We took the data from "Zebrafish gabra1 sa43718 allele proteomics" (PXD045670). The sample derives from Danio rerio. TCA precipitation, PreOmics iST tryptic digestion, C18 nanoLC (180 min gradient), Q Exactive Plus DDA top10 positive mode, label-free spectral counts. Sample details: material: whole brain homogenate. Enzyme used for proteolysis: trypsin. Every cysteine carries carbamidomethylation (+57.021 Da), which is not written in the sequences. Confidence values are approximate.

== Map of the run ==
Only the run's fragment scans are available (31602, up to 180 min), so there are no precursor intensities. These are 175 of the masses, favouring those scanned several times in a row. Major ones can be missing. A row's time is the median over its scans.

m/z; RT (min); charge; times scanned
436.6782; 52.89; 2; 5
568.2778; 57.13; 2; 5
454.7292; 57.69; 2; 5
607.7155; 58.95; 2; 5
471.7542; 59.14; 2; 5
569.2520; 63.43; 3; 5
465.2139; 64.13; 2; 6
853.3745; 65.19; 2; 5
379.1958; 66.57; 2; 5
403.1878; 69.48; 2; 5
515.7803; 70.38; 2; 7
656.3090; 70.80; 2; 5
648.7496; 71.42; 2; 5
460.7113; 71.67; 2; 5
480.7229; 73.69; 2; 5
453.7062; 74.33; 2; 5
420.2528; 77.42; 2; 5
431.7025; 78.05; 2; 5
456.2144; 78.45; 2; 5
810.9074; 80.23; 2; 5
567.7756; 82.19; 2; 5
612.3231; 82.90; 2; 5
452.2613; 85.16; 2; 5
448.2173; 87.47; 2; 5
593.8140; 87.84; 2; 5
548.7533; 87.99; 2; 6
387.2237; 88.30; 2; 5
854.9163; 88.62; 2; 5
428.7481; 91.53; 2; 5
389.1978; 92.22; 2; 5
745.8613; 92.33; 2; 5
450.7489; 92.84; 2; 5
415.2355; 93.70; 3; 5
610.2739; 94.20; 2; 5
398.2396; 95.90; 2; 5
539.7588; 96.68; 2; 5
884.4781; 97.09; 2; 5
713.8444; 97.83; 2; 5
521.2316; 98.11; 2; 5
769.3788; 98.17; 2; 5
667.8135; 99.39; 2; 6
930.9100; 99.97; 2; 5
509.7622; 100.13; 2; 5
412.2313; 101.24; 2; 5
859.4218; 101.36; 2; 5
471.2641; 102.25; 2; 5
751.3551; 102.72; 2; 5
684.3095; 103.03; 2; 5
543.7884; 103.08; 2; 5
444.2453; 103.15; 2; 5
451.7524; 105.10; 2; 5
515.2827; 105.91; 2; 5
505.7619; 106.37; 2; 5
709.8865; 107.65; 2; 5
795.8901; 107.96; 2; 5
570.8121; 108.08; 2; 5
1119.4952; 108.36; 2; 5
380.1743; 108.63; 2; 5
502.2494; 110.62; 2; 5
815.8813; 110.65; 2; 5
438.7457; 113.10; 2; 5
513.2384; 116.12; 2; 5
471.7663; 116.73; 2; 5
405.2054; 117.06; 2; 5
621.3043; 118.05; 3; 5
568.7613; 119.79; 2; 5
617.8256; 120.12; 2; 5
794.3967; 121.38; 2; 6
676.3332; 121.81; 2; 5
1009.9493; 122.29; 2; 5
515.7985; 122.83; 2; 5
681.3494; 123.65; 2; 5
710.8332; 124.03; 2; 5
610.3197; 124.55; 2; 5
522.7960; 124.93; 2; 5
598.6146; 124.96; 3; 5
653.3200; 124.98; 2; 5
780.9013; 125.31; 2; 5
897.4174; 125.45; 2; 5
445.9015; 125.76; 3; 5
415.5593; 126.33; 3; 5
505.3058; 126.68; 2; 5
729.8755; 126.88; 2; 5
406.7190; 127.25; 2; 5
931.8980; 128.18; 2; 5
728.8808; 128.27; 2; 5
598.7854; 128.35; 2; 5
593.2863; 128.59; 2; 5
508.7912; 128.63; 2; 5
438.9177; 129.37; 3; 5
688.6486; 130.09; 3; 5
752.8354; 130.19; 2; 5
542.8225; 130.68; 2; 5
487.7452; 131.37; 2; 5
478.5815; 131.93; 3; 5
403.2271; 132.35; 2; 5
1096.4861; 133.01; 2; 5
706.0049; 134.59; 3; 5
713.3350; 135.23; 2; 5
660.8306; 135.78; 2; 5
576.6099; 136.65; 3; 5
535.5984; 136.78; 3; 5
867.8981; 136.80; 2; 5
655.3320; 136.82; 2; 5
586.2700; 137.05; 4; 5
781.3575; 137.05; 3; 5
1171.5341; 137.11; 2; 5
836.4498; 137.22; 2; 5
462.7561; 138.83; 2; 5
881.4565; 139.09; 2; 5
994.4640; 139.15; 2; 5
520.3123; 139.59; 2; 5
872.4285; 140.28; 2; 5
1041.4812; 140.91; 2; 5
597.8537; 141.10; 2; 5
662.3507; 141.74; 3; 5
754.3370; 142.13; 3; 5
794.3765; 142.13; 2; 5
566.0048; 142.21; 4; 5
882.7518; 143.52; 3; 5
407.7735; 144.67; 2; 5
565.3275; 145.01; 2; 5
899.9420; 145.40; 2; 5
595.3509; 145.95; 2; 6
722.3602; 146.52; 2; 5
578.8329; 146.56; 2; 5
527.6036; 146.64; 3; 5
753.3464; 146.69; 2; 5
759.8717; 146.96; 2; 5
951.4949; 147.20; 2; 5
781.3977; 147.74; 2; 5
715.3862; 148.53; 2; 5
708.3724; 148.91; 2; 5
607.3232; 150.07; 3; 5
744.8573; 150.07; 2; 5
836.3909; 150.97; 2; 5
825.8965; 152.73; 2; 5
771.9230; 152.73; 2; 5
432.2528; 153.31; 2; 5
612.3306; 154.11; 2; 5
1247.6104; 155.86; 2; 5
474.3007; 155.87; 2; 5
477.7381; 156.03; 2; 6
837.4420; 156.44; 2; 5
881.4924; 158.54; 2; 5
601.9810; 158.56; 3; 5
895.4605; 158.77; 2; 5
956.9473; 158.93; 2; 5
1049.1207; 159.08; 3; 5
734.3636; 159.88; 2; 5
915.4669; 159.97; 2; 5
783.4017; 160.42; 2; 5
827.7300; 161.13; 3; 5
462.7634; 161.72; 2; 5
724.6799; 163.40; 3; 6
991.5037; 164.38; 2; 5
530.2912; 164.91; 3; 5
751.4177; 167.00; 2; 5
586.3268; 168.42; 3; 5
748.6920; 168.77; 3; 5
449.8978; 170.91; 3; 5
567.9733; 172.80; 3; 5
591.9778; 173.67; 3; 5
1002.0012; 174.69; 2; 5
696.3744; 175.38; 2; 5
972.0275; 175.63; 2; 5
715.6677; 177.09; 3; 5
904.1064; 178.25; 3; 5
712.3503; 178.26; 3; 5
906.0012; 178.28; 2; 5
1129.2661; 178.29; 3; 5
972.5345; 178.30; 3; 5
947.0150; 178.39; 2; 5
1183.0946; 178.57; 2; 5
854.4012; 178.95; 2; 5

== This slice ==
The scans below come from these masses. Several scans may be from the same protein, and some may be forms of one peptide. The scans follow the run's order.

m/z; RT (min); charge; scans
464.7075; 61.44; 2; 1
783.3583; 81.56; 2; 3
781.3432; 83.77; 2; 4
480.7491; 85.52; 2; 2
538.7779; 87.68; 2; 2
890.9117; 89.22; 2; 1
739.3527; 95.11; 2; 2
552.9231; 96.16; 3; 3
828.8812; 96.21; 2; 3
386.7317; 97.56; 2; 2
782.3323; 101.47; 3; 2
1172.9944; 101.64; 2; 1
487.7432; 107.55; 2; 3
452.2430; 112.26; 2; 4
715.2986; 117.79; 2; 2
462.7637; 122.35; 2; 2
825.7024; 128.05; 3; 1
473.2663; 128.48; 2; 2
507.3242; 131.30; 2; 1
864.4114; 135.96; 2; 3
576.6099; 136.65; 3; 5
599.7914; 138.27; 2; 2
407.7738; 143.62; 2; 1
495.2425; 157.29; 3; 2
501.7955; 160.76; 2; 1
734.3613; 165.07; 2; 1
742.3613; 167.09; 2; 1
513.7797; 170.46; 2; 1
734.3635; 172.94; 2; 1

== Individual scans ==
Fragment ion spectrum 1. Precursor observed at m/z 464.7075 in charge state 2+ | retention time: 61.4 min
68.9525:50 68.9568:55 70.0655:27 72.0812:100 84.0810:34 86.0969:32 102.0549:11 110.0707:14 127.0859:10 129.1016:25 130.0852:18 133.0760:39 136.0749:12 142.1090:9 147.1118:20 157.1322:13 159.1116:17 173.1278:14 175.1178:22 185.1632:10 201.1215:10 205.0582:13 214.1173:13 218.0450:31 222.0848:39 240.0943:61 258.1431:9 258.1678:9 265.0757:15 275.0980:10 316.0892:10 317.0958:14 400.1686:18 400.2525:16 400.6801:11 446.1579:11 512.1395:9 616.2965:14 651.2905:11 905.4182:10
Top hit: no reliable match

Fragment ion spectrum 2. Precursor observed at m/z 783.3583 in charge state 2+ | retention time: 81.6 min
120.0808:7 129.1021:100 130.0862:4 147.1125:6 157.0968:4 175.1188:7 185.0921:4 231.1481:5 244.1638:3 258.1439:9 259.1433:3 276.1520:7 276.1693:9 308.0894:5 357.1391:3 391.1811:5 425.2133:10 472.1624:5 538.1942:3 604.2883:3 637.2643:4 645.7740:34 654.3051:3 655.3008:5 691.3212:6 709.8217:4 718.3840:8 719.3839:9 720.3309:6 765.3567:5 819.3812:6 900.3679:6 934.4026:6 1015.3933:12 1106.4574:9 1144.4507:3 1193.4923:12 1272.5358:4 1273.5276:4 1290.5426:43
Top hit: FKPSGDDQSNVDEK 0.99
Protein: Zinc finger protein 346 (znf346, A2RV29)
Peak labels:
120.0808  immonium F
129.1021  y1-H2O
130.0862  y1-NH3
147.1125  y1
157.0968  internal PS-CO
185.0921  internal PS
258.1439  y2-H2O
259.1433  b2-NH3
276.1520  y2
276.1693  b2
357.1391  internal PSGD
391.1811  y3
472.1624  internal PSGDD
604.2883  y5
637.2643  b12-NH3 2+
645.7740  b12 2+
691.3212  y6
709.8217  y13 2+
819.3812  y7
934.4026  y8
1106.4574  y10
1193.4923  y11
1272.5358  b12-H2O
1273.5276  b12-NH3
1290.5426  b12

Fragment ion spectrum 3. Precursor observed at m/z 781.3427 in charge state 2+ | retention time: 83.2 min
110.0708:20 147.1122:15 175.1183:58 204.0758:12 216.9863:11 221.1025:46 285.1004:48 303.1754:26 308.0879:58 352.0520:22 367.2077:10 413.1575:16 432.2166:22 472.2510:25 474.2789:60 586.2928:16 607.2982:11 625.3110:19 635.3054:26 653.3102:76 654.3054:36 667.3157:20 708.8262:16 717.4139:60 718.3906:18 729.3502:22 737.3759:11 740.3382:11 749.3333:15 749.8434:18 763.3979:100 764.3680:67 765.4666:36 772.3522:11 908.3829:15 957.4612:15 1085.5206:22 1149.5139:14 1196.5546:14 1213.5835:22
Top hit: M[Oxidation]HQQIDM[Oxidation]VDEQR 0.99
Protein: a variant or close relative of Troponin I type 2B (skeletal, fast), Tandem duplicate 2 (tnni2b.2, Q6DHP2)
Peak labels:
110.0708  immonium H
175.1183  y1
221.1025  b2-CH4SO
285.1004  b2
303.1754  y2
413.1575  b3
432.2166  y3
654.3054  b5
729.3502  y6-CH4SO
749.3333  precursor-CH4SO 2+
908.3829  y7
957.4612  y8-CH4SO
1085.5206  y9-CH4SO
1149.5139  y9

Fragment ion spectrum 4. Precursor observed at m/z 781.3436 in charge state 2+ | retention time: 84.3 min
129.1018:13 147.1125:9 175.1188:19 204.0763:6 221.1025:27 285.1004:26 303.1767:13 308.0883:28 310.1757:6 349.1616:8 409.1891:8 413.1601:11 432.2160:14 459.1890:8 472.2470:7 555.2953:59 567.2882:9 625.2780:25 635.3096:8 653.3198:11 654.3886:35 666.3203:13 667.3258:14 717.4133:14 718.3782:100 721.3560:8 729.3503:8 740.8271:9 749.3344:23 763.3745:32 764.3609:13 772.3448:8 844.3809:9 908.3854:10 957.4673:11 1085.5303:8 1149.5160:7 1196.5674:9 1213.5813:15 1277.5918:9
The same precursor as scan 3. Recurring here: that scan's b2, b3, y1, y2, y3, y7 and y9.
Top hit: M[Oxidation]HQQIDM[Oxidation]VDEQR 0.99
Protein: a variant or close relative of Troponin I type 2B (skeletal, fast), Tandem duplicate 2 (tnni2b.2, Q6DHP2)
Peak labels:
175.1188  y1
221.1025  b2-CH4SO
285.1004  b2
303.1767  y2
349.1616  b3-CH4SO
413.1601  b3
432.2160  y3
729.3503  y6-CH4SO
749.3344  precursor-CH4SO 2+
772.3448  precursor-H2O 2+
844.3809  y7-CH4SO
908.3854  y7
957.4673  y8-CH4SO
1149.5160  y9
1213.5813  y10-CH4SO
1277.5918  y10

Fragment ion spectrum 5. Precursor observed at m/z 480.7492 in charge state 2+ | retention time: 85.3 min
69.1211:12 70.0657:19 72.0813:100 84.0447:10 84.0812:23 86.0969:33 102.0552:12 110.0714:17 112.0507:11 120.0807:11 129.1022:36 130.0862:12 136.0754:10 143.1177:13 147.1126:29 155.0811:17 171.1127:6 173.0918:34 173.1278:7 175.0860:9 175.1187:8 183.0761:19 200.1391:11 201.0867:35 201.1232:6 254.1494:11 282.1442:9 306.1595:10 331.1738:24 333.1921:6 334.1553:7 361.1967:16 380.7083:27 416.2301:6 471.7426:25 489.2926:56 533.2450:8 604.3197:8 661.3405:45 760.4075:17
Top hit: EAVGDWRK 0.99
Protein: Troponin I type 2B (skeletal, fast), Tandem duplicate 2 (tnni2b.2, Q6DHP2)
Peak labels:
72.0813  immonium V
84.0447  immonium E-H2O
84.0812  immonium K-NH3
102.0552  a1
129.1022  y1-H2O
130.0862  y1-NH3
143.1177  internal AV-CO
147.1126  y1
171.1127  internal AV
173.0918  a2
183.0761  b2-H2O
201.0867  b2
282.1442  b3-H2O
331.1738  y5 2+
380.7083  y6 2+
416.2301  y7 2+
471.7426  precursor-H2O 2+
489.2926  y3
604.3197  y4
661.3405  y5
760.4075  y6

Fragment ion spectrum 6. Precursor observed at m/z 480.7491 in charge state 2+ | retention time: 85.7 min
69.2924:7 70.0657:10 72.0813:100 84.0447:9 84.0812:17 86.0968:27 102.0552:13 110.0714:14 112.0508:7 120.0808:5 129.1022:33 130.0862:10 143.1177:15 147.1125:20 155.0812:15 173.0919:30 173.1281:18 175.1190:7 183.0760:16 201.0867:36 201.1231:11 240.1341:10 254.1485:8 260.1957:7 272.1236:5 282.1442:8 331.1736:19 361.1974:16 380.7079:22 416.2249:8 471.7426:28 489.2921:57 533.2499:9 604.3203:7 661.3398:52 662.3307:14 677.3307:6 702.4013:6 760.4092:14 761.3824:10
The same precursor as scan 5 and at about the same time. Shared peaks include scan 5's y1, y3, y4, y5, y5 2+, y6, y6 2+ and y7 2+.
Top hit: EAVGDWRK 0.99
Protein: Troponin I type 2B (skeletal, fast), Tandem duplicate 2 (tnni2b.2, Q6DHP2)
Peak labels:
72.0813  immonium V
84.0447  immonium E-H2O
84.0812  immonium K-NH3
102.0552  a1
129.1022  y1-H2O
130.0862  y1-NH3
147.1125  y1
173.0919  a2
183.0760  b2-H2O
201.0867  b2
272.1236  internal VGD
282.1442  b3-H2O
331.1736  y5 2+
380.7079  y6 2+
416.2249  y7 2+
471.7426  precursor-H2O 2+
489.2921  y3
604.3203  y4
661.3398  y5
760.4092  y6

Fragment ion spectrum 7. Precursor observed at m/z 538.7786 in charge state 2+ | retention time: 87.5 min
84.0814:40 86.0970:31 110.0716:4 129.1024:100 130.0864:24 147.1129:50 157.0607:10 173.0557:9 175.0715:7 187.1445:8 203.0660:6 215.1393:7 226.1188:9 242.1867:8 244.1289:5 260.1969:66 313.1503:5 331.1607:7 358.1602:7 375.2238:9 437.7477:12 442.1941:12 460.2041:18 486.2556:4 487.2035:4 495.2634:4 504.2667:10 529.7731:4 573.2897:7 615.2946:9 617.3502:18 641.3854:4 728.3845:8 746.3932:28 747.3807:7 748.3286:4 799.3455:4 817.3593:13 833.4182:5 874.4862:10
Top hit: SDKEIEDLK 0.99
Protein: Troponin I type 2B (skeletal, fast), Tandem duplicate 2 (tnni2b.2, Q6DHP2)
Peak labels:
84.0814  immonium K-NH3
86.0970  immonium L/I
129.1024  y1-H2O
130.0864  y1-NH3
147.1129  y1
175.0715  a2
203.0660  b2
242.1867  y2-H2O
244.1289  internal DK
260.1969  y2
313.1503  b3-H2O
331.1607  b3
358.1602  internal IED
375.2238  y3
437.7477  y7 2+
442.1941  b4-H2O
460.2041  b4
486.2556  y4-H2O
487.2035  internal EIED
495.2634  y8 2+
504.2667  y4
529.7731  precursor-H2O 2+
573.2897  b5
617.3502  y5
728.3845  y6-H2O
746.3932  y6
799.3455  b7-H2O
817.3593  b7
874.4862  y7

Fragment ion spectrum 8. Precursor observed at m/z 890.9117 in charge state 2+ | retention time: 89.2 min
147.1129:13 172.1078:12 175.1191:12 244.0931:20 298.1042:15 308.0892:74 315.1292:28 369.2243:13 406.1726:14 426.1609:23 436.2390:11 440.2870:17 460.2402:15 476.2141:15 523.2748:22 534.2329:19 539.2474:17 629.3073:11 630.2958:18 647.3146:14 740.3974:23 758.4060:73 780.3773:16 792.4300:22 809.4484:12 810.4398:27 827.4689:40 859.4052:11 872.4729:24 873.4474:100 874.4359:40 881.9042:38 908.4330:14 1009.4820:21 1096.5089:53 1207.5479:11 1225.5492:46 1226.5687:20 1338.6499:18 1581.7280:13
Top hit: QADQLESTQEQSSTTK 0.99
Protein: Beta-taxilin isoform X1 (txlnba, A0AC58I5Y7)
Peak labels:
147.1129  y1
172.1078  a2
298.1042  b3-NH3
315.1292  b3
426.1609  b4-NH3
436.2390  y4
523.2748  y5
539.2474  b5-NH3
780.3773  y7
881.9042  precursor-H2O 2+
908.4330  y8
1009.4820  y9
1096.5089  y10
1207.5479  y11-H2O
1225.5492  y11
1338.6499  y12
1581.7280  y14

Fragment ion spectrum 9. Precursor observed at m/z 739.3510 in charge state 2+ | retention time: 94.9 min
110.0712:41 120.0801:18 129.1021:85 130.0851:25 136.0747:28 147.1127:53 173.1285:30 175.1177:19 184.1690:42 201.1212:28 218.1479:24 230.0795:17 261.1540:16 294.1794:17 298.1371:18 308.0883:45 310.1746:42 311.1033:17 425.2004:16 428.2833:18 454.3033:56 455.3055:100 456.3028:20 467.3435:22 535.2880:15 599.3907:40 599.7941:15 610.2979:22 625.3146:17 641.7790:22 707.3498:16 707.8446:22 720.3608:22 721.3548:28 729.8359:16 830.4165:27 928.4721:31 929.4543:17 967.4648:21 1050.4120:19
Top hit: YM[Oxidation]SIHGSEEPIAK 0.90
Protein: Zinc finger protein 346 (znf346, A2RV29)
Peak labels:
110.0712  immonium H
129.1021  y1-H2O
130.0851  y1-NH3
136.0747  immonium Y
147.1127  y1
201.1212  y2-NH3
218.1479  y2
311.1033  b2
428.2833  y4
707.3498  precursor-CH4SO 2+
830.4165  y8
1050.4120  b9

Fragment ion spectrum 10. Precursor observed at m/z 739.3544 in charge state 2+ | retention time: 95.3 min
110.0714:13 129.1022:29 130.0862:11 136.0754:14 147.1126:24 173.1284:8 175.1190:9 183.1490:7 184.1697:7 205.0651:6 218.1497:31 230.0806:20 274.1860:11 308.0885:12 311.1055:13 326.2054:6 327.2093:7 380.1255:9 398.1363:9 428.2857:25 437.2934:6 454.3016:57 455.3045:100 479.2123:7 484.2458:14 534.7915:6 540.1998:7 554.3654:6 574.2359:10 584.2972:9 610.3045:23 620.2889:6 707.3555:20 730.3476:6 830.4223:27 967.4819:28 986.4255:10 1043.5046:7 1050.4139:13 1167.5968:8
The same precursor as scan 9 and at about the same time. Recurring here: that scan's b2, b9, y1, y2, y4 and y8.
Top hit: YM[Oxidation]SIHGSEEPIAK 0.99
Protein: Zinc finger protein 346 (znf346, A2RV29)
Peak labels:
110.0714  immonium H
129.1022  y1-H2O
130.0862  y1-NH3
136.0754  immonium Y
147.1126  y1
218.1497  y2
311.1055  b2
380.1255  b3-H2O
398.1363  b3
428.2857  y4
484.2458  y9 2+
574.2359  b10 2+
584.2972  y11 2+
707.3555  precursor-CH4SO 2+
730.3476  precursor-H2O 2+
830.4223  y8
967.4819  y9
986.4255  b9-CH4SO
1050.4139  b9
1167.5968  y11

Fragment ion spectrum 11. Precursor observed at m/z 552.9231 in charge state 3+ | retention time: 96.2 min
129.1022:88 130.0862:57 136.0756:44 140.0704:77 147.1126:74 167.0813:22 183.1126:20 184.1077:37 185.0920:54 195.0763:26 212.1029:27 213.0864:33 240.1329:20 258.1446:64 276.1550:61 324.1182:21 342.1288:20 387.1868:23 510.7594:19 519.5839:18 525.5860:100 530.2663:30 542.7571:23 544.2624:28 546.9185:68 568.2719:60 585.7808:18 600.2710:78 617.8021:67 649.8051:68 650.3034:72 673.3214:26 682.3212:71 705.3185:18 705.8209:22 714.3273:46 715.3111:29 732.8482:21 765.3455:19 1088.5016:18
Top hit: QTEVDRVNYM[Oxidation]EEK 0.99
Protein: Troponin I type 2B (skeletal, fast), Tandem duplicate 2 (tnni2b.2, Q6DHP2)
Peak labels:
129.1022  y1-H2O
130.0862  y1-NH3
136.0756  immonium Y
147.1126  y1
212.1029  b2-H2O
213.0864  b2-NH3
258.1446  y2-H2O
276.1550  y2
342.1288  b3-NH3
387.1868  y3-H2O
510.7594  y8-CH4SO 2+
542.7571  y8 2+
544.2624  b9-H2O 2+
546.9185  precursor-H2O 3+
568.2719  y9-CH4SO 2+
600.2710  y9 2+
617.8021  y10-CH4SO 2+
649.8051  y10 2+
650.3034  y10 2+ 13C
705.3185  y11-H2O 2+
705.8209  y11-H2O 2+ 13C
714.3273  y11 2+
765.3455  y6-CH4SO
1088.5016  b9-NH3

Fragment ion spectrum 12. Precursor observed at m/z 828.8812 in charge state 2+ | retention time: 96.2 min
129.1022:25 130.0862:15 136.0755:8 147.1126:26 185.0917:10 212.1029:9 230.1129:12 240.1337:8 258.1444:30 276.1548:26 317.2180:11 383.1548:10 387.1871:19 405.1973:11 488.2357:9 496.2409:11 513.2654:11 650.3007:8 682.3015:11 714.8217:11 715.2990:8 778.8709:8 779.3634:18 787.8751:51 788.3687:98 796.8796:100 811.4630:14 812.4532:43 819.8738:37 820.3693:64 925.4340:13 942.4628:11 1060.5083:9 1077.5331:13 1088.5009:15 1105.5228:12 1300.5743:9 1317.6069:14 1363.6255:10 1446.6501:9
Top hit: QTEVDRVNYM[Oxidation]EEK 0.98
Protein: Troponin I type 2B (skeletal, fast), Tandem duplicate 2 (tnni2b.2, Q6DHP2)
Peak labels:
129.1022  y1-H2O
130.0862  y1-NH3
136.0755  immonium Y
147.1126  y1
212.1029  b2-H2O
230.1129  b2
258.1444  y2-H2O
276.1548  y2
387.1871  y3-H2O
405.1973  y3
488.2357  y4-CH4SO
682.3015  b11-H2O 2+
715.2990  y5
796.8796  precursor-CH4SO 2+
819.8738  precursor-H2O 2+
820.3693  precursor-NH3 2+
925.4340  b8-NH3
942.4628  b8
1077.5331  a9
1088.5009  b9-NH3
1105.5228  b9
1317.6069  b11-CH4SO
1446.6501  b12-CH4SO

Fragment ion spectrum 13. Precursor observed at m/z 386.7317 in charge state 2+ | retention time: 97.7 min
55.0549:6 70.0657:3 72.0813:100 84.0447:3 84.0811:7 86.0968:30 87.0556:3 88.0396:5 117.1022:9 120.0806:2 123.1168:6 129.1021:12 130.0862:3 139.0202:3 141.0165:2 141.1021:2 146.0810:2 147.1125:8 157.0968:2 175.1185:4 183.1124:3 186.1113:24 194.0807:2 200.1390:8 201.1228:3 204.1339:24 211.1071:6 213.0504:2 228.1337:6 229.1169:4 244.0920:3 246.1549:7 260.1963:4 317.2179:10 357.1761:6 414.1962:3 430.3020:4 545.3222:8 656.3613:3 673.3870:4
Top hit: VQDLIGK 0.99
Protein: Troponin I type 2B (skeletal, fast), Tandem duplicate 2 (tnni2b.2, Q6DHP2)
Peak labels:
72.0813  immonium V
84.0447  immonium Q-NH3
84.0811  immonium K-NH3
86.0968  immonium L/I
88.0396  immonium D
129.1021  y1-H2O
130.0862  y1-NH3
147.1125  y1
200.1390  a2
201.1228  internal DL-CO
204.1339  y2
211.1071  b2-NH3
228.1337  b2
229.1169  internal DL
244.0920  internal QD
317.2179  y3
357.1761  internal QDL
430.3020  y4
656.3613  y6-NH3
673.3870  y6

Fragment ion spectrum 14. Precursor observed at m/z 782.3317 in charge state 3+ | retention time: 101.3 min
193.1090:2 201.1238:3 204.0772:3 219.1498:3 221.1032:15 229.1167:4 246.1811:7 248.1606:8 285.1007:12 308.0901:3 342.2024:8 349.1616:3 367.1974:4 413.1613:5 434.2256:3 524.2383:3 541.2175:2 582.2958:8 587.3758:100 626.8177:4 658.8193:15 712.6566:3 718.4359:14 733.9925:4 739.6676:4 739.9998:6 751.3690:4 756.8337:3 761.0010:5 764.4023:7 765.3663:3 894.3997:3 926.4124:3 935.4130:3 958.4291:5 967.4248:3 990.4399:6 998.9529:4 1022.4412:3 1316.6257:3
Top hit: M[Oxidation]HQQIDM[Dioxidation]VDEQRYDMETK 0.20; or M[Oxidation]HQQIDMVDEQRYDM[Dioxidation]ETK 0.15; or other 0.65
Protein: a variant or close relative of Troponin I type 2B (skeletal, fast), Tandem duplicate 2 (tnni2b.2, Q6DHP2), if the peptide is right
Peak labels, assuming the first:
221.1032  b2-CH4SO
248.1606  y2
285.1007  b2
349.1616  b3-CH4SO
413.1613  b3
541.2175  b4
761.0010  precursor-CH4SO 3+
967.4248  b8-CH4SO
1022.4412  y16-NH3 2+

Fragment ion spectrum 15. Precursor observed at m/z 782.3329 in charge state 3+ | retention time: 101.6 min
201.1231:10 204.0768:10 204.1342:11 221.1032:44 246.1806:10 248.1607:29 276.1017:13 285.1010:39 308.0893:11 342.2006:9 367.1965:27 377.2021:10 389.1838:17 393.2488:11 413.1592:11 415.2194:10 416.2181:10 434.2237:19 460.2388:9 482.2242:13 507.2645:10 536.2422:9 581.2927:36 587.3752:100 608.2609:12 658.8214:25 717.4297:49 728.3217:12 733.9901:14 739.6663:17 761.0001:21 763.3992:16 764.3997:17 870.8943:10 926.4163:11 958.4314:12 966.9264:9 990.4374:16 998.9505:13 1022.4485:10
Top hit: M[Oxidation]HQQIDM[Dioxidation]VDEQRYDMETK 0.25; or M[Oxidation]HQQIDMVDEQRYDM[Dioxidation]ETK 0.10; or other 0.65
Protein: a variant or close relative of Troponin I type 2B (skeletal, fast), Tandem duplicate 2 (tnni2b.2, Q6DHP2), if the peptide is right
Peak labels, assuming the first:
221.1032  b2-CH4SO
248.1607  y2
285.1010  b2
377.2021  y3
413.1592  b3
761.0001  precursor-CH4SO 3+
966.9264  y15 2+

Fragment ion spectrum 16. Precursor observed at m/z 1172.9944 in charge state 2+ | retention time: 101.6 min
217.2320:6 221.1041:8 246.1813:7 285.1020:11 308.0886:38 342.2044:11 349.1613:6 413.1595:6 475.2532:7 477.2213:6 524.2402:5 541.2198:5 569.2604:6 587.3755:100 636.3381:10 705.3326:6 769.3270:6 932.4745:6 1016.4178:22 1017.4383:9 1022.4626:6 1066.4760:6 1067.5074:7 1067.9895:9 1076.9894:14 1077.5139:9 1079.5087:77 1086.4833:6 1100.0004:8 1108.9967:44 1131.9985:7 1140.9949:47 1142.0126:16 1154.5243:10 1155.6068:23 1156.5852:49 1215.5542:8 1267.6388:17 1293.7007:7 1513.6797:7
Top hit: none found

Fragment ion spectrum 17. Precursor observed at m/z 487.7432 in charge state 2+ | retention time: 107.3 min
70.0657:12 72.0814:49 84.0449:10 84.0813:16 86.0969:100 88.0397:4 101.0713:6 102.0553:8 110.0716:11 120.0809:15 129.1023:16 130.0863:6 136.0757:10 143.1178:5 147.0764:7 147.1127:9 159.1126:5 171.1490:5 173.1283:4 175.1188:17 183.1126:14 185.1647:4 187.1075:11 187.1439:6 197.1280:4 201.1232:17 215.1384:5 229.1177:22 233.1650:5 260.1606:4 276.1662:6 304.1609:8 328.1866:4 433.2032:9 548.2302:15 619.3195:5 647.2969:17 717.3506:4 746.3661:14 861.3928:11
Top hit: IDVVDEER 0.99
Protein: Troponin I type 2B (skeletal, fast), Tandem duplicate 2 (tnni2b.2, Q6DHP2)
Peak labels:
72.0814  immonium V
84.0449  immonium E-H2O
86.0969  immonium L/I
88.0397  immonium D
102.0553  immonium E
175.1188  y1
201.1232  a2
229.1177  b2
304.1609  y2
328.1866  b3
433.2032  y3
548.2302  y4
647.2969  y5
746.3661  y6
861.3928  y7

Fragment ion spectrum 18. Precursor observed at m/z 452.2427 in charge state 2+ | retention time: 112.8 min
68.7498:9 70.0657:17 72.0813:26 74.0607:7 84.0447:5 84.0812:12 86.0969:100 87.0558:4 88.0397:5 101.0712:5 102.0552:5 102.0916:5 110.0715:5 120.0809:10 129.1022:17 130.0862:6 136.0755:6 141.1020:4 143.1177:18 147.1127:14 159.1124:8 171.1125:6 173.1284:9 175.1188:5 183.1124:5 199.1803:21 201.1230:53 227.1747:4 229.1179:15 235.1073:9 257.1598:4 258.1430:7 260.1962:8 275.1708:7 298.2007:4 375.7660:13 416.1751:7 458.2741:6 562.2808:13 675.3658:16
Top hit: DLLSAEQK 0.99
Protein: Troponin I type 2B (skeletal, fast), Tandem duplicate 2 (tnni2b.2, Q6DHP2)
Peak labels:
84.0447  immonium E-H2O
84.0812  immonium K-NH3
86.0969  immonium L/I
88.0397  a1
101.0712  immonium Q
102.0552  immonium E
129.1022  y1-H2O
130.0862  y1-NH3
147.1127  y1
199.1803  internal LL-CO
201.1230  a2
227.1747  internal LL
229.1179  b2
257.1598  y2-H2O
258.1430  y2-NH3
275.1708  y2
416.1751  internal SAEQ
562.2808  y5
675.3658  y6

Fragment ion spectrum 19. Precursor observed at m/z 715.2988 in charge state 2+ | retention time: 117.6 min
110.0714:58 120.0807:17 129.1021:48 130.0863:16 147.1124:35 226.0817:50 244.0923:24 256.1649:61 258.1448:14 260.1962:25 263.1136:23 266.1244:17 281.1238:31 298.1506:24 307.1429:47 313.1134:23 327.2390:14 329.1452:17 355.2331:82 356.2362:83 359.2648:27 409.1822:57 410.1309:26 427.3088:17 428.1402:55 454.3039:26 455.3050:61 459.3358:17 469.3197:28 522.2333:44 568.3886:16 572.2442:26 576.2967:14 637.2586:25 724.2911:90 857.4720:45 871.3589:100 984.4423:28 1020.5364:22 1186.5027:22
Top hit: ENSDLFSDSQCK 0.99
Protein: Zinc finger protein 346 (znf346, A2RV29)
Peak labels:
120.0807  immonium F
129.1021  y1-H2O
130.0863  y1-NH3
147.1124  y1
226.0817  b2-H2O
244.0923  b2
307.1429  y2
313.1134  b3-H2O
428.1402  b4-H2O
522.2333  y4
637.2586  y5
724.2911  y6
871.3589  y7
984.4423  y8
1186.5027  y10

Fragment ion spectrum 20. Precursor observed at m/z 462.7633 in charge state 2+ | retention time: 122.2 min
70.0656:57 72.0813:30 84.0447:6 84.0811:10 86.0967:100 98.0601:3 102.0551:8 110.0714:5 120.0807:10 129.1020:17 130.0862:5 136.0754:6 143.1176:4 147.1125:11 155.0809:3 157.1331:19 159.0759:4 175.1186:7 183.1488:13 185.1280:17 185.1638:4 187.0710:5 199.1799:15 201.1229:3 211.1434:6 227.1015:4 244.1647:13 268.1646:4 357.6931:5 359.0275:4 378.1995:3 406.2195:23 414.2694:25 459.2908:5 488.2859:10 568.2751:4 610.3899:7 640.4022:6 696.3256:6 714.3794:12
Top hit: IPPEPFPK 0.95
Protein: Beta-taxilin isoform X1 (txlnba, A0AC58I5Y7)
Peak labels:
70.0656  immonium P
84.0447  immonium E-H2O
84.0811  immonium K-NH3
86.0967  immonium L/I
102.0551  immonium E
120.0807  immonium F
129.1020  y1-H2O
130.0862  y1-NH3
147.1125  y1
183.1488  a2
211.1434  b2
227.1015  internal PE
244.1647  y2
357.6931  y6 2+
406.2195  y7 2+
488.2859  y4
568.2751  internal PPEPF
714.3794  y6

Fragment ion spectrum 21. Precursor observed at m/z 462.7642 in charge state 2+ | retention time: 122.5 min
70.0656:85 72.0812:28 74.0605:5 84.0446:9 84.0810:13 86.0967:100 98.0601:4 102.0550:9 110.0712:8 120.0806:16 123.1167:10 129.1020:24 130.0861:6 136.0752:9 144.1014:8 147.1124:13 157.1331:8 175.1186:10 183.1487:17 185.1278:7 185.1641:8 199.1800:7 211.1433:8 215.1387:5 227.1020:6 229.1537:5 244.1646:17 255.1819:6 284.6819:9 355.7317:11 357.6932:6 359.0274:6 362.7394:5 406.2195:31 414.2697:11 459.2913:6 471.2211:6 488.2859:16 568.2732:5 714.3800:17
Same precursor as scan 20 and at about the same time. Recurring here: that scan's b2, y1, y2, y4, y6, y6 2+ and y7 2+.
Top hit: IPPEPFPK 0.99
Protein: Beta-taxilin isoform X1 (txlnba, A0AC58I5Y7)
Peak labels:
70.0656  immonium P
84.0446  immonium E-H2O
84.0810  immonium K-NH3
86.0967  immonium L/I
102.0550  immonium E
120.0806  immonium F
129.1020  y1-H2O
130.0861  y1-NH3
147.1124  y1
183.1487  a2
211.1433  b2
227.1020  internal PE
244.1646  y2
357.6932  y6 2+
406.2195  y7 2+
471.2211  internal PEPF
488.2859  y4
568.2732  internal PPEPF
714.3800  y6

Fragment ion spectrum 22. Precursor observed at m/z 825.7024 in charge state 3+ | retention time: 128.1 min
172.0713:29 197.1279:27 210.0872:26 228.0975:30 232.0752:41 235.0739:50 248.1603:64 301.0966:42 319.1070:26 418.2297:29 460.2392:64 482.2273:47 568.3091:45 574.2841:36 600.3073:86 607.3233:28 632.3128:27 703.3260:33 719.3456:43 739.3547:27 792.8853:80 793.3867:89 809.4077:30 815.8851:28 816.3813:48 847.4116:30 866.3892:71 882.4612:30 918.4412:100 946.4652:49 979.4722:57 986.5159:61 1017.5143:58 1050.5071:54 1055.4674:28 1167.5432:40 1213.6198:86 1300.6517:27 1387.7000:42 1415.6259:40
Top hit: ACSVCNM[Oxidation]TFSSPVVAQSHYQGK selected as M+1 0.90
Protein: Zinc finger protein 346 (znf346, A2RV29)
Peak labels:
232.0752  b2
301.0966  b3-H2O
319.1070  b3
607.3233  y11 2+
632.3128  y5
719.3456  y6
809.4077  y15-H2O 2+
847.4116  y7
918.4412  y8
1017.5143  y9
1213.6198  y11
1300.6517  y12
1387.7000  y13

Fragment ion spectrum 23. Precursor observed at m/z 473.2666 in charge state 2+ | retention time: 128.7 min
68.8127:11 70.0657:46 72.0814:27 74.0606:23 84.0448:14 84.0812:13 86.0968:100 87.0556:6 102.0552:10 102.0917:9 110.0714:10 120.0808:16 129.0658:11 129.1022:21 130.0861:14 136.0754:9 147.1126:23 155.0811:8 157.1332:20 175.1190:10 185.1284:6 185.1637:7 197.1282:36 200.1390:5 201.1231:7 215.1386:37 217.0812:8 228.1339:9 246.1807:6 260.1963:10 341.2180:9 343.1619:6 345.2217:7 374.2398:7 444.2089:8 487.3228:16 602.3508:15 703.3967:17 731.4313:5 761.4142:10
Top hit: EITDLNIK 0.99
Protein: a variant or close relative of Troponin I type 2B (skeletal, fast), Tandem duplicate 2 (tnni2b.2, Q6DHP2)
Peak labels:
74.0606  immonium T
84.0448  immonium E-H2O
84.0812  immonium K-NH3
86.0968  immonium L/I
87.0556  immonium N
102.0552  a1
129.1022  y1-H2O
130.0861  y1-NH3
147.1126  y1
215.1386  a2
260.1963  y2
341.2180  internal LNI
343.1619  internal DLN
374.2398  y3
444.2089  internal TDLN
487.3228  y4
602.3508  y5
703.3967  y6

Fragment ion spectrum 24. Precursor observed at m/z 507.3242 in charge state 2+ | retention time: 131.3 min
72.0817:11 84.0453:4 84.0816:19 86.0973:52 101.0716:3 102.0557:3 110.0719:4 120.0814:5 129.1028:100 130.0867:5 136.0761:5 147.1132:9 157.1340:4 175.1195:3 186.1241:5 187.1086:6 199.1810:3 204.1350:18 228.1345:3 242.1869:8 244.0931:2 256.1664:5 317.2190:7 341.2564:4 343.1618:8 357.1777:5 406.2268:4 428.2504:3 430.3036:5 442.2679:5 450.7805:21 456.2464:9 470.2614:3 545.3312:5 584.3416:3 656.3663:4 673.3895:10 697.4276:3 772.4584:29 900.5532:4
Against scan 13, the neutral mass is about 241.19 Da heavier. The peaks in common include that scan's y1, y2, y3, y4 and y6.
Top hit: IKVQDLIGK 0.90
Protein: Troponin I type 2B (skeletal, fast), Tandem duplicate 2 (tnni2b.2, Q6DHP2)
Peak labels:
72.0817  immonium V
84.0453  immonium Q-NH3
84.0816  immonium K-NH3
86.0973  immonium L/I
101.0716  immonium Q
129.1028  y1-H2O
130.0867  y1-NH3
147.1132  y1
186.1241  y2-H2O
187.1086  y2-NH3
204.1350  y2
228.1345  internal VQ
242.1869  b2
244.0931  internal QD
317.2190  y3
341.2564  b3
343.1618  internal VQD
357.1777  internal QDL
430.3036  y4
442.2679  y8-NH3 2+
450.7805  y8 2+
456.2464  internal VQDL
470.2614  internal QDLI
545.3312  y5
584.3416  b5
656.3663  y6-NH3
673.3895  y6
697.4276  b6
772.4584  y7
900.5532  y8

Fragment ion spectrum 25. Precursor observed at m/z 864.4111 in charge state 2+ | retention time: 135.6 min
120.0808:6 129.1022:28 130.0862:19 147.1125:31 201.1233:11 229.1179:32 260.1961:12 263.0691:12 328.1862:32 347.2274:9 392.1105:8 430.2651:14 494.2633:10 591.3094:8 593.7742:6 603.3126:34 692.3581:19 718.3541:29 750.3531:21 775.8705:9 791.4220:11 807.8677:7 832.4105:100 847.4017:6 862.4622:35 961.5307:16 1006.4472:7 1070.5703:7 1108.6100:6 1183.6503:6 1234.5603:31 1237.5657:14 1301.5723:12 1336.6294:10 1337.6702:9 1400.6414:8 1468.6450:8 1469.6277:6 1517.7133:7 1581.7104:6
Against scan 17, the neutral mass is about 753.34 Da heavier. Recurring here: scan 17's b2 and b3. Shifted by that mass: scan 17's y4 to 1301.5723 (y10 here), y5 to 1400.6414 (y11 here).
Top hit: IDVVDEERYDM[Oxidation]SLK 0.99
Protein: Troponin I type 2B (skeletal, fast), Tandem duplicate 2 (tnni2b.2, Q6DHP2)
Peak labels:
129.1022  y1-H2O
130.0862  y1-NH3
147.1125  y1
201.1233  a2
229.1179  b2
260.1961  y2
328.1862  b3
347.2274  y3
430.2651  y4-CH4SO
494.2633  y4
593.7742  y9 2+
718.3541  y12-CH4SO 2+
750.3531  y12 2+
775.8705  y13-CH4SO 2+
807.8677  y13 2+
832.4105  precursor-CH4SO 2+
1234.5603  b10
1237.5657  y10-CH4SO
1301.5723  y10
1336.6294  y11-CH4SO
1400.6414  y11
1517.7133  b13-CH4SO
1581.7104  b13
Looks chimeric with: M[Oxidation]DENDFVAVTSTNAAK (2+, m/z 864.89): b2 263.0691, b3 392.1105, y6 591.3094, y7 692.3581, y8 791.4220, y9 862.4622, y10 961.5307, y13 1337.6702

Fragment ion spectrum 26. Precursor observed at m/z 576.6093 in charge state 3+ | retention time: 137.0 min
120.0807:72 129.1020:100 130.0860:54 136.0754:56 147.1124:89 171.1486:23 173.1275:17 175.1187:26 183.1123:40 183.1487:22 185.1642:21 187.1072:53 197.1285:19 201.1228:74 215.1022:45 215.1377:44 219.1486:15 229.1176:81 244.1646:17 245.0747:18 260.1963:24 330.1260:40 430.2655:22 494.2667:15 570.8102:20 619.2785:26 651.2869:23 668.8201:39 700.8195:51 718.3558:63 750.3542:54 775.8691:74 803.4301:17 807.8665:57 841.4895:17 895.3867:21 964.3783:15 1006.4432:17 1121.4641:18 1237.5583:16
Same neutral mass as scan 25, at another charge. Recurring here: that scan's b2, y1, y2, y4, y12 2+ and y13 2+.
Top hit: IDVVDEERYDM[Oxidation]SLK 0.99
Protein: Troponin I type 2B (skeletal, fast), Tandem duplicate 2 (tnni2b.2, Q6DHP2)
Peak labels:
129.1020  y1-H2O
130.0860  y1-NH3
136.0754  immonium Y
147.1124  y1
201.1228  a2
229.1176  b2
260.1963  y2
430.2655  y4-CH4SO
494.2667  y4
651.2869  y10 2+
668.8201  y11-CH4SO 2+
700.8195  y11 2+
718.3558  y12-CH4SO 2+
750.3542  y12 2+
775.8691  y13-CH4SO 2+
807.8665  y13 2+
1237.5583  y10-CH4SO

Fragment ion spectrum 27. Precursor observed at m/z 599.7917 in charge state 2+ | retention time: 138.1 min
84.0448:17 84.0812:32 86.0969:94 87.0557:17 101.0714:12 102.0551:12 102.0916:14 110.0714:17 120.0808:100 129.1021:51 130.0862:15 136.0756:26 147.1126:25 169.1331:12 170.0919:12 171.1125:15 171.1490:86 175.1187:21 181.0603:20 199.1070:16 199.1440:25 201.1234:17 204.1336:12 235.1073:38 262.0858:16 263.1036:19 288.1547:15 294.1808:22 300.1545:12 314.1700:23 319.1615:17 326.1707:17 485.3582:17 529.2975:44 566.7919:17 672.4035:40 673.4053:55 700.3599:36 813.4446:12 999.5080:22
Top hit: FDDFQNTLAK 0.60; or other 0.40
Protein: Beta-taxilin isoform X1 (txlnba, A0AC58I5Y7), if the peptide is right
Peak labels:
84.0448  immonium Q-NH3
84.0812  immonium K-NH3
86.0969  immonium L/I
87.0557  immonium N
101.0714  immonium Q
120.0808  immonium F
129.1021  y1-H2O
130.0862  y1-NH3
147.1126  y1
201.1234  y2-NH3
235.1073  a2
263.1036  b2
529.2975  y5-NH3

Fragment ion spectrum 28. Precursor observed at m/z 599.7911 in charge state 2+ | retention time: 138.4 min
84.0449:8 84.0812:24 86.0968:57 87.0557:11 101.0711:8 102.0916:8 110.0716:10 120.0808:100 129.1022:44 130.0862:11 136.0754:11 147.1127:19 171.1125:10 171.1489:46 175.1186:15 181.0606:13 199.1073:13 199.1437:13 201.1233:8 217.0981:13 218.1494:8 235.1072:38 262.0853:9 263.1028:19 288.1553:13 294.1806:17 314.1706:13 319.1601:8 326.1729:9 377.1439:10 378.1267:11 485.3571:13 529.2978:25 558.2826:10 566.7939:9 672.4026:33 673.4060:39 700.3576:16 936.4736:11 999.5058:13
Top hit: FDDFQNTLAK 0.90
Protein: Beta-taxilin isoform X1 (txlnba, A0AC58I5Y7)
Peak labels:
84.0449  immonium Q-NH3
84.0812  immonium K-NH3
86.0968  immonium L/I
87.0557  immonium N
101.0711  immonium Q
120.0808  immonium F
129.1022  y1-H2O
130.0862  y1-NH3
147.1127  y1
201.1233  y2-NH3
218.1494  y2
235.1072  a2
263.1028  b2
378.1267  b3
529.2978  y5-NH3
936.4736  y8

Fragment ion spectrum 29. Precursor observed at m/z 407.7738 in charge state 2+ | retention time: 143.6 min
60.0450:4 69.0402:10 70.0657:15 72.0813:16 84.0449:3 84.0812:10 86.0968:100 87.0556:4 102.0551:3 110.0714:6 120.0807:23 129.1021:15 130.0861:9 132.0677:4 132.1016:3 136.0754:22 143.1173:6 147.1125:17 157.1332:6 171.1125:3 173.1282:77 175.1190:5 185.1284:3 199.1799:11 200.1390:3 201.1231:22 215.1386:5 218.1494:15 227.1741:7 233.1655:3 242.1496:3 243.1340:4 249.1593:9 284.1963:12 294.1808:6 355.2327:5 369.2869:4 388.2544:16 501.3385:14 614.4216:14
Top hit: SLILGIAK 0.99
Protein: Troponin I type 2B (skeletal, fast), Tandem duplicate 2 (tnni2b.2, Q6DHP2)
Peak labels:
60.0450  a1
84.0812  immonium K-NH3
86.0968  immonium L/I
129.1021  y1-H2O
130.0861  y1-NH3
143.1173  internal LG-CO
147.1125  y1
157.1332  internal IA-CO
171.1125  internal LG
173.1282  a2
185.1284  internal IA
199.1799  internal LI-CO
200.1390  y2-H2O
201.1231  b2
218.1494  y2
227.1741  internal LI
242.1496  internal GIA
284.1963  internal ILG
355.2327  internal LGIA
388.2544  y4
501.3385  y5
614.4216  y6

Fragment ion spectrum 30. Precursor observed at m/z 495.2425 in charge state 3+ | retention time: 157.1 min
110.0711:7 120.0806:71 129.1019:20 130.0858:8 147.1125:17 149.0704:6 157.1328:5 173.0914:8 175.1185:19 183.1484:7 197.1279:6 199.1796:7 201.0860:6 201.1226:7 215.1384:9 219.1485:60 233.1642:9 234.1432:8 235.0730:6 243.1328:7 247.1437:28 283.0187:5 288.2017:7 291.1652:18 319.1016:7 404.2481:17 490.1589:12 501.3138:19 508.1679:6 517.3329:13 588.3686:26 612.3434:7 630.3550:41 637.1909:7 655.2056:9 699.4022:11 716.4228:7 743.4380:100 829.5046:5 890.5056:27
Top hit: M[Oxidation]SADSM[Oxidation]LQALLGSK 0.99
Protein: Troponin I type 2B (skeletal, fast), Tandem duplicate 2 (tnni2b.2, Q6DHP2)
Peak labels:
129.1019  y1-H2O
130.0858  y1-NH3
147.1125  y1
234.1432  y2
235.0730  b2
291.1652  y3
404.2481  y4
490.1589  b5-H2O
508.1679  b5
517.3329  y5
588.3686  y6
637.1909  b6-H2O
655.2056  b6
699.4022  y7-NH3
716.4228  y7
829.5046  y8

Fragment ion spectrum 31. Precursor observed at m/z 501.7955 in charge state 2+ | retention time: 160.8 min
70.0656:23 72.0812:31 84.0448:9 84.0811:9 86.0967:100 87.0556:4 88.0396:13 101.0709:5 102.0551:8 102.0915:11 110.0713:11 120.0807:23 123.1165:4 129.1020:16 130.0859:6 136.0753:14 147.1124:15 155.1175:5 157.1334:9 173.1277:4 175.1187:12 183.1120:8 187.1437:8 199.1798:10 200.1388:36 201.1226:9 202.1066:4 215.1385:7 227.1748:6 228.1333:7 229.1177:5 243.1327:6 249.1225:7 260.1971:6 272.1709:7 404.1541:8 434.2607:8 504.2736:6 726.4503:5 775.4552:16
Top hit: NIDLLSSLK 0.99
Protein: HEAT repeat-containing 3 (heatr3, Q6P3I0)
Peak labels:
84.0811  immonium K-NH3
86.0967  immonium L/I
87.0556  a1
88.0396  immonium D
129.1020  y1-H2O
130.0859  y1-NH3
147.1124  y1
200.1388  a2
228.1333  b2
260.1971  y2
434.2607  y4
775.4552  y7

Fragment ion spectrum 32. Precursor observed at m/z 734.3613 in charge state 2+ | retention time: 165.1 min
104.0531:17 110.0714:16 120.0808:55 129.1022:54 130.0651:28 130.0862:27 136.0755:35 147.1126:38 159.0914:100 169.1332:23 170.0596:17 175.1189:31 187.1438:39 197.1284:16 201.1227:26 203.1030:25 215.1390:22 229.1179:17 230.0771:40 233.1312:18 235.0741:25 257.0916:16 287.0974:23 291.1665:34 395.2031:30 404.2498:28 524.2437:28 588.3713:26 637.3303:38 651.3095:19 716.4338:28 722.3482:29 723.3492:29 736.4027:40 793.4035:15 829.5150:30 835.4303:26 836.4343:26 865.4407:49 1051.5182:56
Relative to scan 30, the neutral mass is about 16.00 Da lighter. Recurring here: that scan's b2, y1, y3, y4, y6, y7 and y8.
Top hit: M[Oxidation]SADSMLQALLGSK 0.50; or MSADSM[Oxidation]LQALLGSK 0.50
Protein: Troponin I type 2B (skeletal, fast), Tandem duplicate 2 (tnni2b.2, Q6DHP2)
Peak labels, assuming the first:
104.0531  immonium M
129.1022  y1-H2O
130.0862  y1-NH3
147.1126  y1
235.0741  b2
291.1665  y3
404.2498  y4
588.3713  y6
716.4338  y7
829.5150  y8
Looks chimeric with: DNGEWEVIEGYR (2+, m/z 733.83): y1 175.1189, b2 230.0771, b3 287.0974, y3 395.2031, y4 524.2437, y5 637.3303, y6 736.4027, y7 865.4407, y8 1051.5182

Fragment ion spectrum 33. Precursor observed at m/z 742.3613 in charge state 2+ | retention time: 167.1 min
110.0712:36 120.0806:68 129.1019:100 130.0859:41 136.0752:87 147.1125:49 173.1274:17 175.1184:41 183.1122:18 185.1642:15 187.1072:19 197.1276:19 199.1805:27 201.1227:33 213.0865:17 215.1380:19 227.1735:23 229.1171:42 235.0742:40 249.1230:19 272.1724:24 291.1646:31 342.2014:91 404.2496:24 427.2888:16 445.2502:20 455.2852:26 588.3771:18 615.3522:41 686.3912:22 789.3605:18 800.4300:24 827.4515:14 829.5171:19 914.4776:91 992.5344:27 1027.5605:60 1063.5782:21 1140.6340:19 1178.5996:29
Same neutral mass as scan 30, in a different charge state, but 10 min later. Recurring here: that scan's b2, y1, y3, y4, y6 and y8.
Top hit: M[Oxidation]SADSM[Oxidation]LQALLGSK 0.99
Protein: Troponin I type 2B (skeletal, fast), Tandem duplicate 2 (tnni2b.2, Q6DHP2)
Peak labels:
129.1019  y1-H2O
130.0859  y1-NH3
147.1125  y1
235.0742  b2
291.1646  y3
404.2496  y4
588.3771  y6
829.5171  y8
1063.5782  y10
1178.5996  y11

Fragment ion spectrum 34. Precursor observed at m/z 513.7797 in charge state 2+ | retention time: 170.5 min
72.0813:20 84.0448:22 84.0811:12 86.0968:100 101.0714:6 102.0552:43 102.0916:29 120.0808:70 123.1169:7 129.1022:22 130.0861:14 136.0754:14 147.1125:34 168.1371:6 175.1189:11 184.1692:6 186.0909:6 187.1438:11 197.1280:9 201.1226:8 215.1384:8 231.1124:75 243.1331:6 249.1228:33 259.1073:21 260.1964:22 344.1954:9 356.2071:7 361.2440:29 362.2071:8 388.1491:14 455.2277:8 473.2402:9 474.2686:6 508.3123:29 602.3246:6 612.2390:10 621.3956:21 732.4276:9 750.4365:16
Top hit: EFELFTLK 0.99
Protein: Beta-taxilin isoform X1 (txlnba, A0AC58I5Y7)
Peak labels:
84.0448  immonium E-H2O
84.0811  immonium K-NH3
86.0968  immonium L/I
102.0552  a1
120.0808  immonium F
129.1022  y1-H2O
130.0861  y1-NH3
147.1125  y1
187.1438  internal TL-CO
197.1280  internal TL-H2O
215.1384  internal TL
243.1331  internal EL
249.1228  a2
259.1073  b2-H2O
260.1964  y2
344.1954  internal LFT-H2O
361.2440  y3
362.2071  internal LFT
388.1491  b3-H2O
508.3123  y4
621.3956  y5
732.4276  y6-H2O
750.4365  y6

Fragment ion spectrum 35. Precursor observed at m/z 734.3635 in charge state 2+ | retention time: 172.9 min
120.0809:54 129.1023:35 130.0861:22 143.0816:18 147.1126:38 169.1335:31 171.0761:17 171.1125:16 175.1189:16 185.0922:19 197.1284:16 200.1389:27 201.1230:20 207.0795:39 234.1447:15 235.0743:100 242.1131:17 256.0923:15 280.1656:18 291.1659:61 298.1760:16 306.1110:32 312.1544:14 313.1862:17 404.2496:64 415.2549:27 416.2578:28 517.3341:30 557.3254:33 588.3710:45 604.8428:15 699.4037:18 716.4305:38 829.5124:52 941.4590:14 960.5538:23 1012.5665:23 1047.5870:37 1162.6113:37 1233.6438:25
Compared with scan 30, this peptide measures about 15.99 Da lighter. Shared peaks include scan 30's y1, y2, y3, y4, y5, y6, y7 and y8.
Top hit: M[Oxidation]SADSMLQALLGSK 0.99
Protein: Troponin I type 2B (skeletal, fast), Tandem duplicate 2 (tnni2b.2, Q6DHP2)
Peak labels:
129.1023  y1-H2O
130.0861  y1-NH3
147.1126  y1
171.0761  b2-CH4SO
171.1125  internal LG
207.0795  a2
234.1447  y2
235.0743  b2
242.1131  b3-CH4SO
291.1659  y3
306.1110  b3
313.1862  internal LQA
404.2496  y4
517.3341  y5
588.3710  y6
699.4037  y7-NH3
716.4305  y7
829.5124  y8
960.5538  y9
1047.5870  y10
1162.6113  y11
1233.6438  y12

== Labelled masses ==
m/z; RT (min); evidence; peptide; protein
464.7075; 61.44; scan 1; unassigned; -
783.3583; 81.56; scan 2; FKPSGDDQSNVDEK; znf346
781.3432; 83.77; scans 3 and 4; M[Oxidation]HQQIDM[Oxidation]VDEQR; a variant or close relative of tnni2b.2
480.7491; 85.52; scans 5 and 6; EAVGDWRK; tnni2b.2
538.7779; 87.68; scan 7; SDKEIEDLK; tnni2b.2
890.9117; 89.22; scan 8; QADQLESTQEQSSTTK; txlnba
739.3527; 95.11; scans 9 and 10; YM[Oxidation]SIHGSEEPIAK; znf346
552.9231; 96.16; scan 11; QTEVDRVNYM[Oxidation]EEK; tnni2b.2
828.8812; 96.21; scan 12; QTEVDRVNYM[Oxidation]EEK; tnni2b.2
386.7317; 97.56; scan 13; VQDLIGK; tnni2b.2
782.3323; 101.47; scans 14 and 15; M[Oxidation]HQQIDM[Dioxidation]VDEQRYDMETK (only a guess); a variant or close relative of tnni2b.2, if the peptide is right
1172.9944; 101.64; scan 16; unassigned; -
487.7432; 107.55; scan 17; IDVVDEER; tnni2b.2
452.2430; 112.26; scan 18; DLLSAEQK; tnni2b.2
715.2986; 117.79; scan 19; ENSDLFSDSQCK; znf346
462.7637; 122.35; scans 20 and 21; IPPEPFPK; txlnba
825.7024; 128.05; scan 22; ACSVCNM[Oxidation]TFSSPVVAQSHYQGK selected as M+1; znf346
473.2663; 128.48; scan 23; EITDLNIK; a variant or close relative of tnni2b.2
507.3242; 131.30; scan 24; IKVQDLIGK; tnni2b.2
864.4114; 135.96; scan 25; IDVVDEERYDM[Oxidation]SLK; tnni2b.2
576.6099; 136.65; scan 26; IDVVDEERYDM[Oxidation]SLK; tnni2b.2
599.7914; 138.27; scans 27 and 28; FDDFQNTLAK; txlnba
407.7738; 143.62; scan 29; SLILGIAK; tnni2b.2
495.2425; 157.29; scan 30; M[Oxidation]SADSM[Oxidation]LQALLGSK; tnni2b.2
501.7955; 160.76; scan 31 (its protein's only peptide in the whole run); NIDLLSSLK; heatr3 (rests on one peptide)
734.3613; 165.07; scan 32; M[Oxidation]SADSMLQALLGSK (site uncertain); tnni2b.2
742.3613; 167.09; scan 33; M[Oxidation]SADSM[Oxidation]LQALLGSK; tnni2b.2
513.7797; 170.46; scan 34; EFELFTLK; txlnba
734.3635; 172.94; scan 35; M[Oxidation]SADSMLQALLGSK; tnni2b.2

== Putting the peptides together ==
- Scans 2, 9, 10, 19 and 22: 4 peptides of Zinc finger protein 346 (znf346, A2RV29). These scans cover residues 47-58, 86-98, 100-113 and 118-139 of its 301 residues.
- Scans 3, 4, 5, 6, 7, 11, 12, 13, 17, 18, 23, 24, 25, 26, 29, 30, 32, 33 and 35: 12 peptides of Troponin I type 2B (skeletal, fast), Tandem duplicate 2 (tnni2b.2, Q6DHP2) or of its close relatives. Scans 14 and 15 may belong here too.
- Scans 8, 20, 21, 28 and 34: 4 peptides of Beta-taxilin isoform X1 (txlnba, A0AC58I5Y7). These scans cover residues 320-329, 382-389, 499-514 and 579-586 of its 798 residues. Scan 27 may belong here too.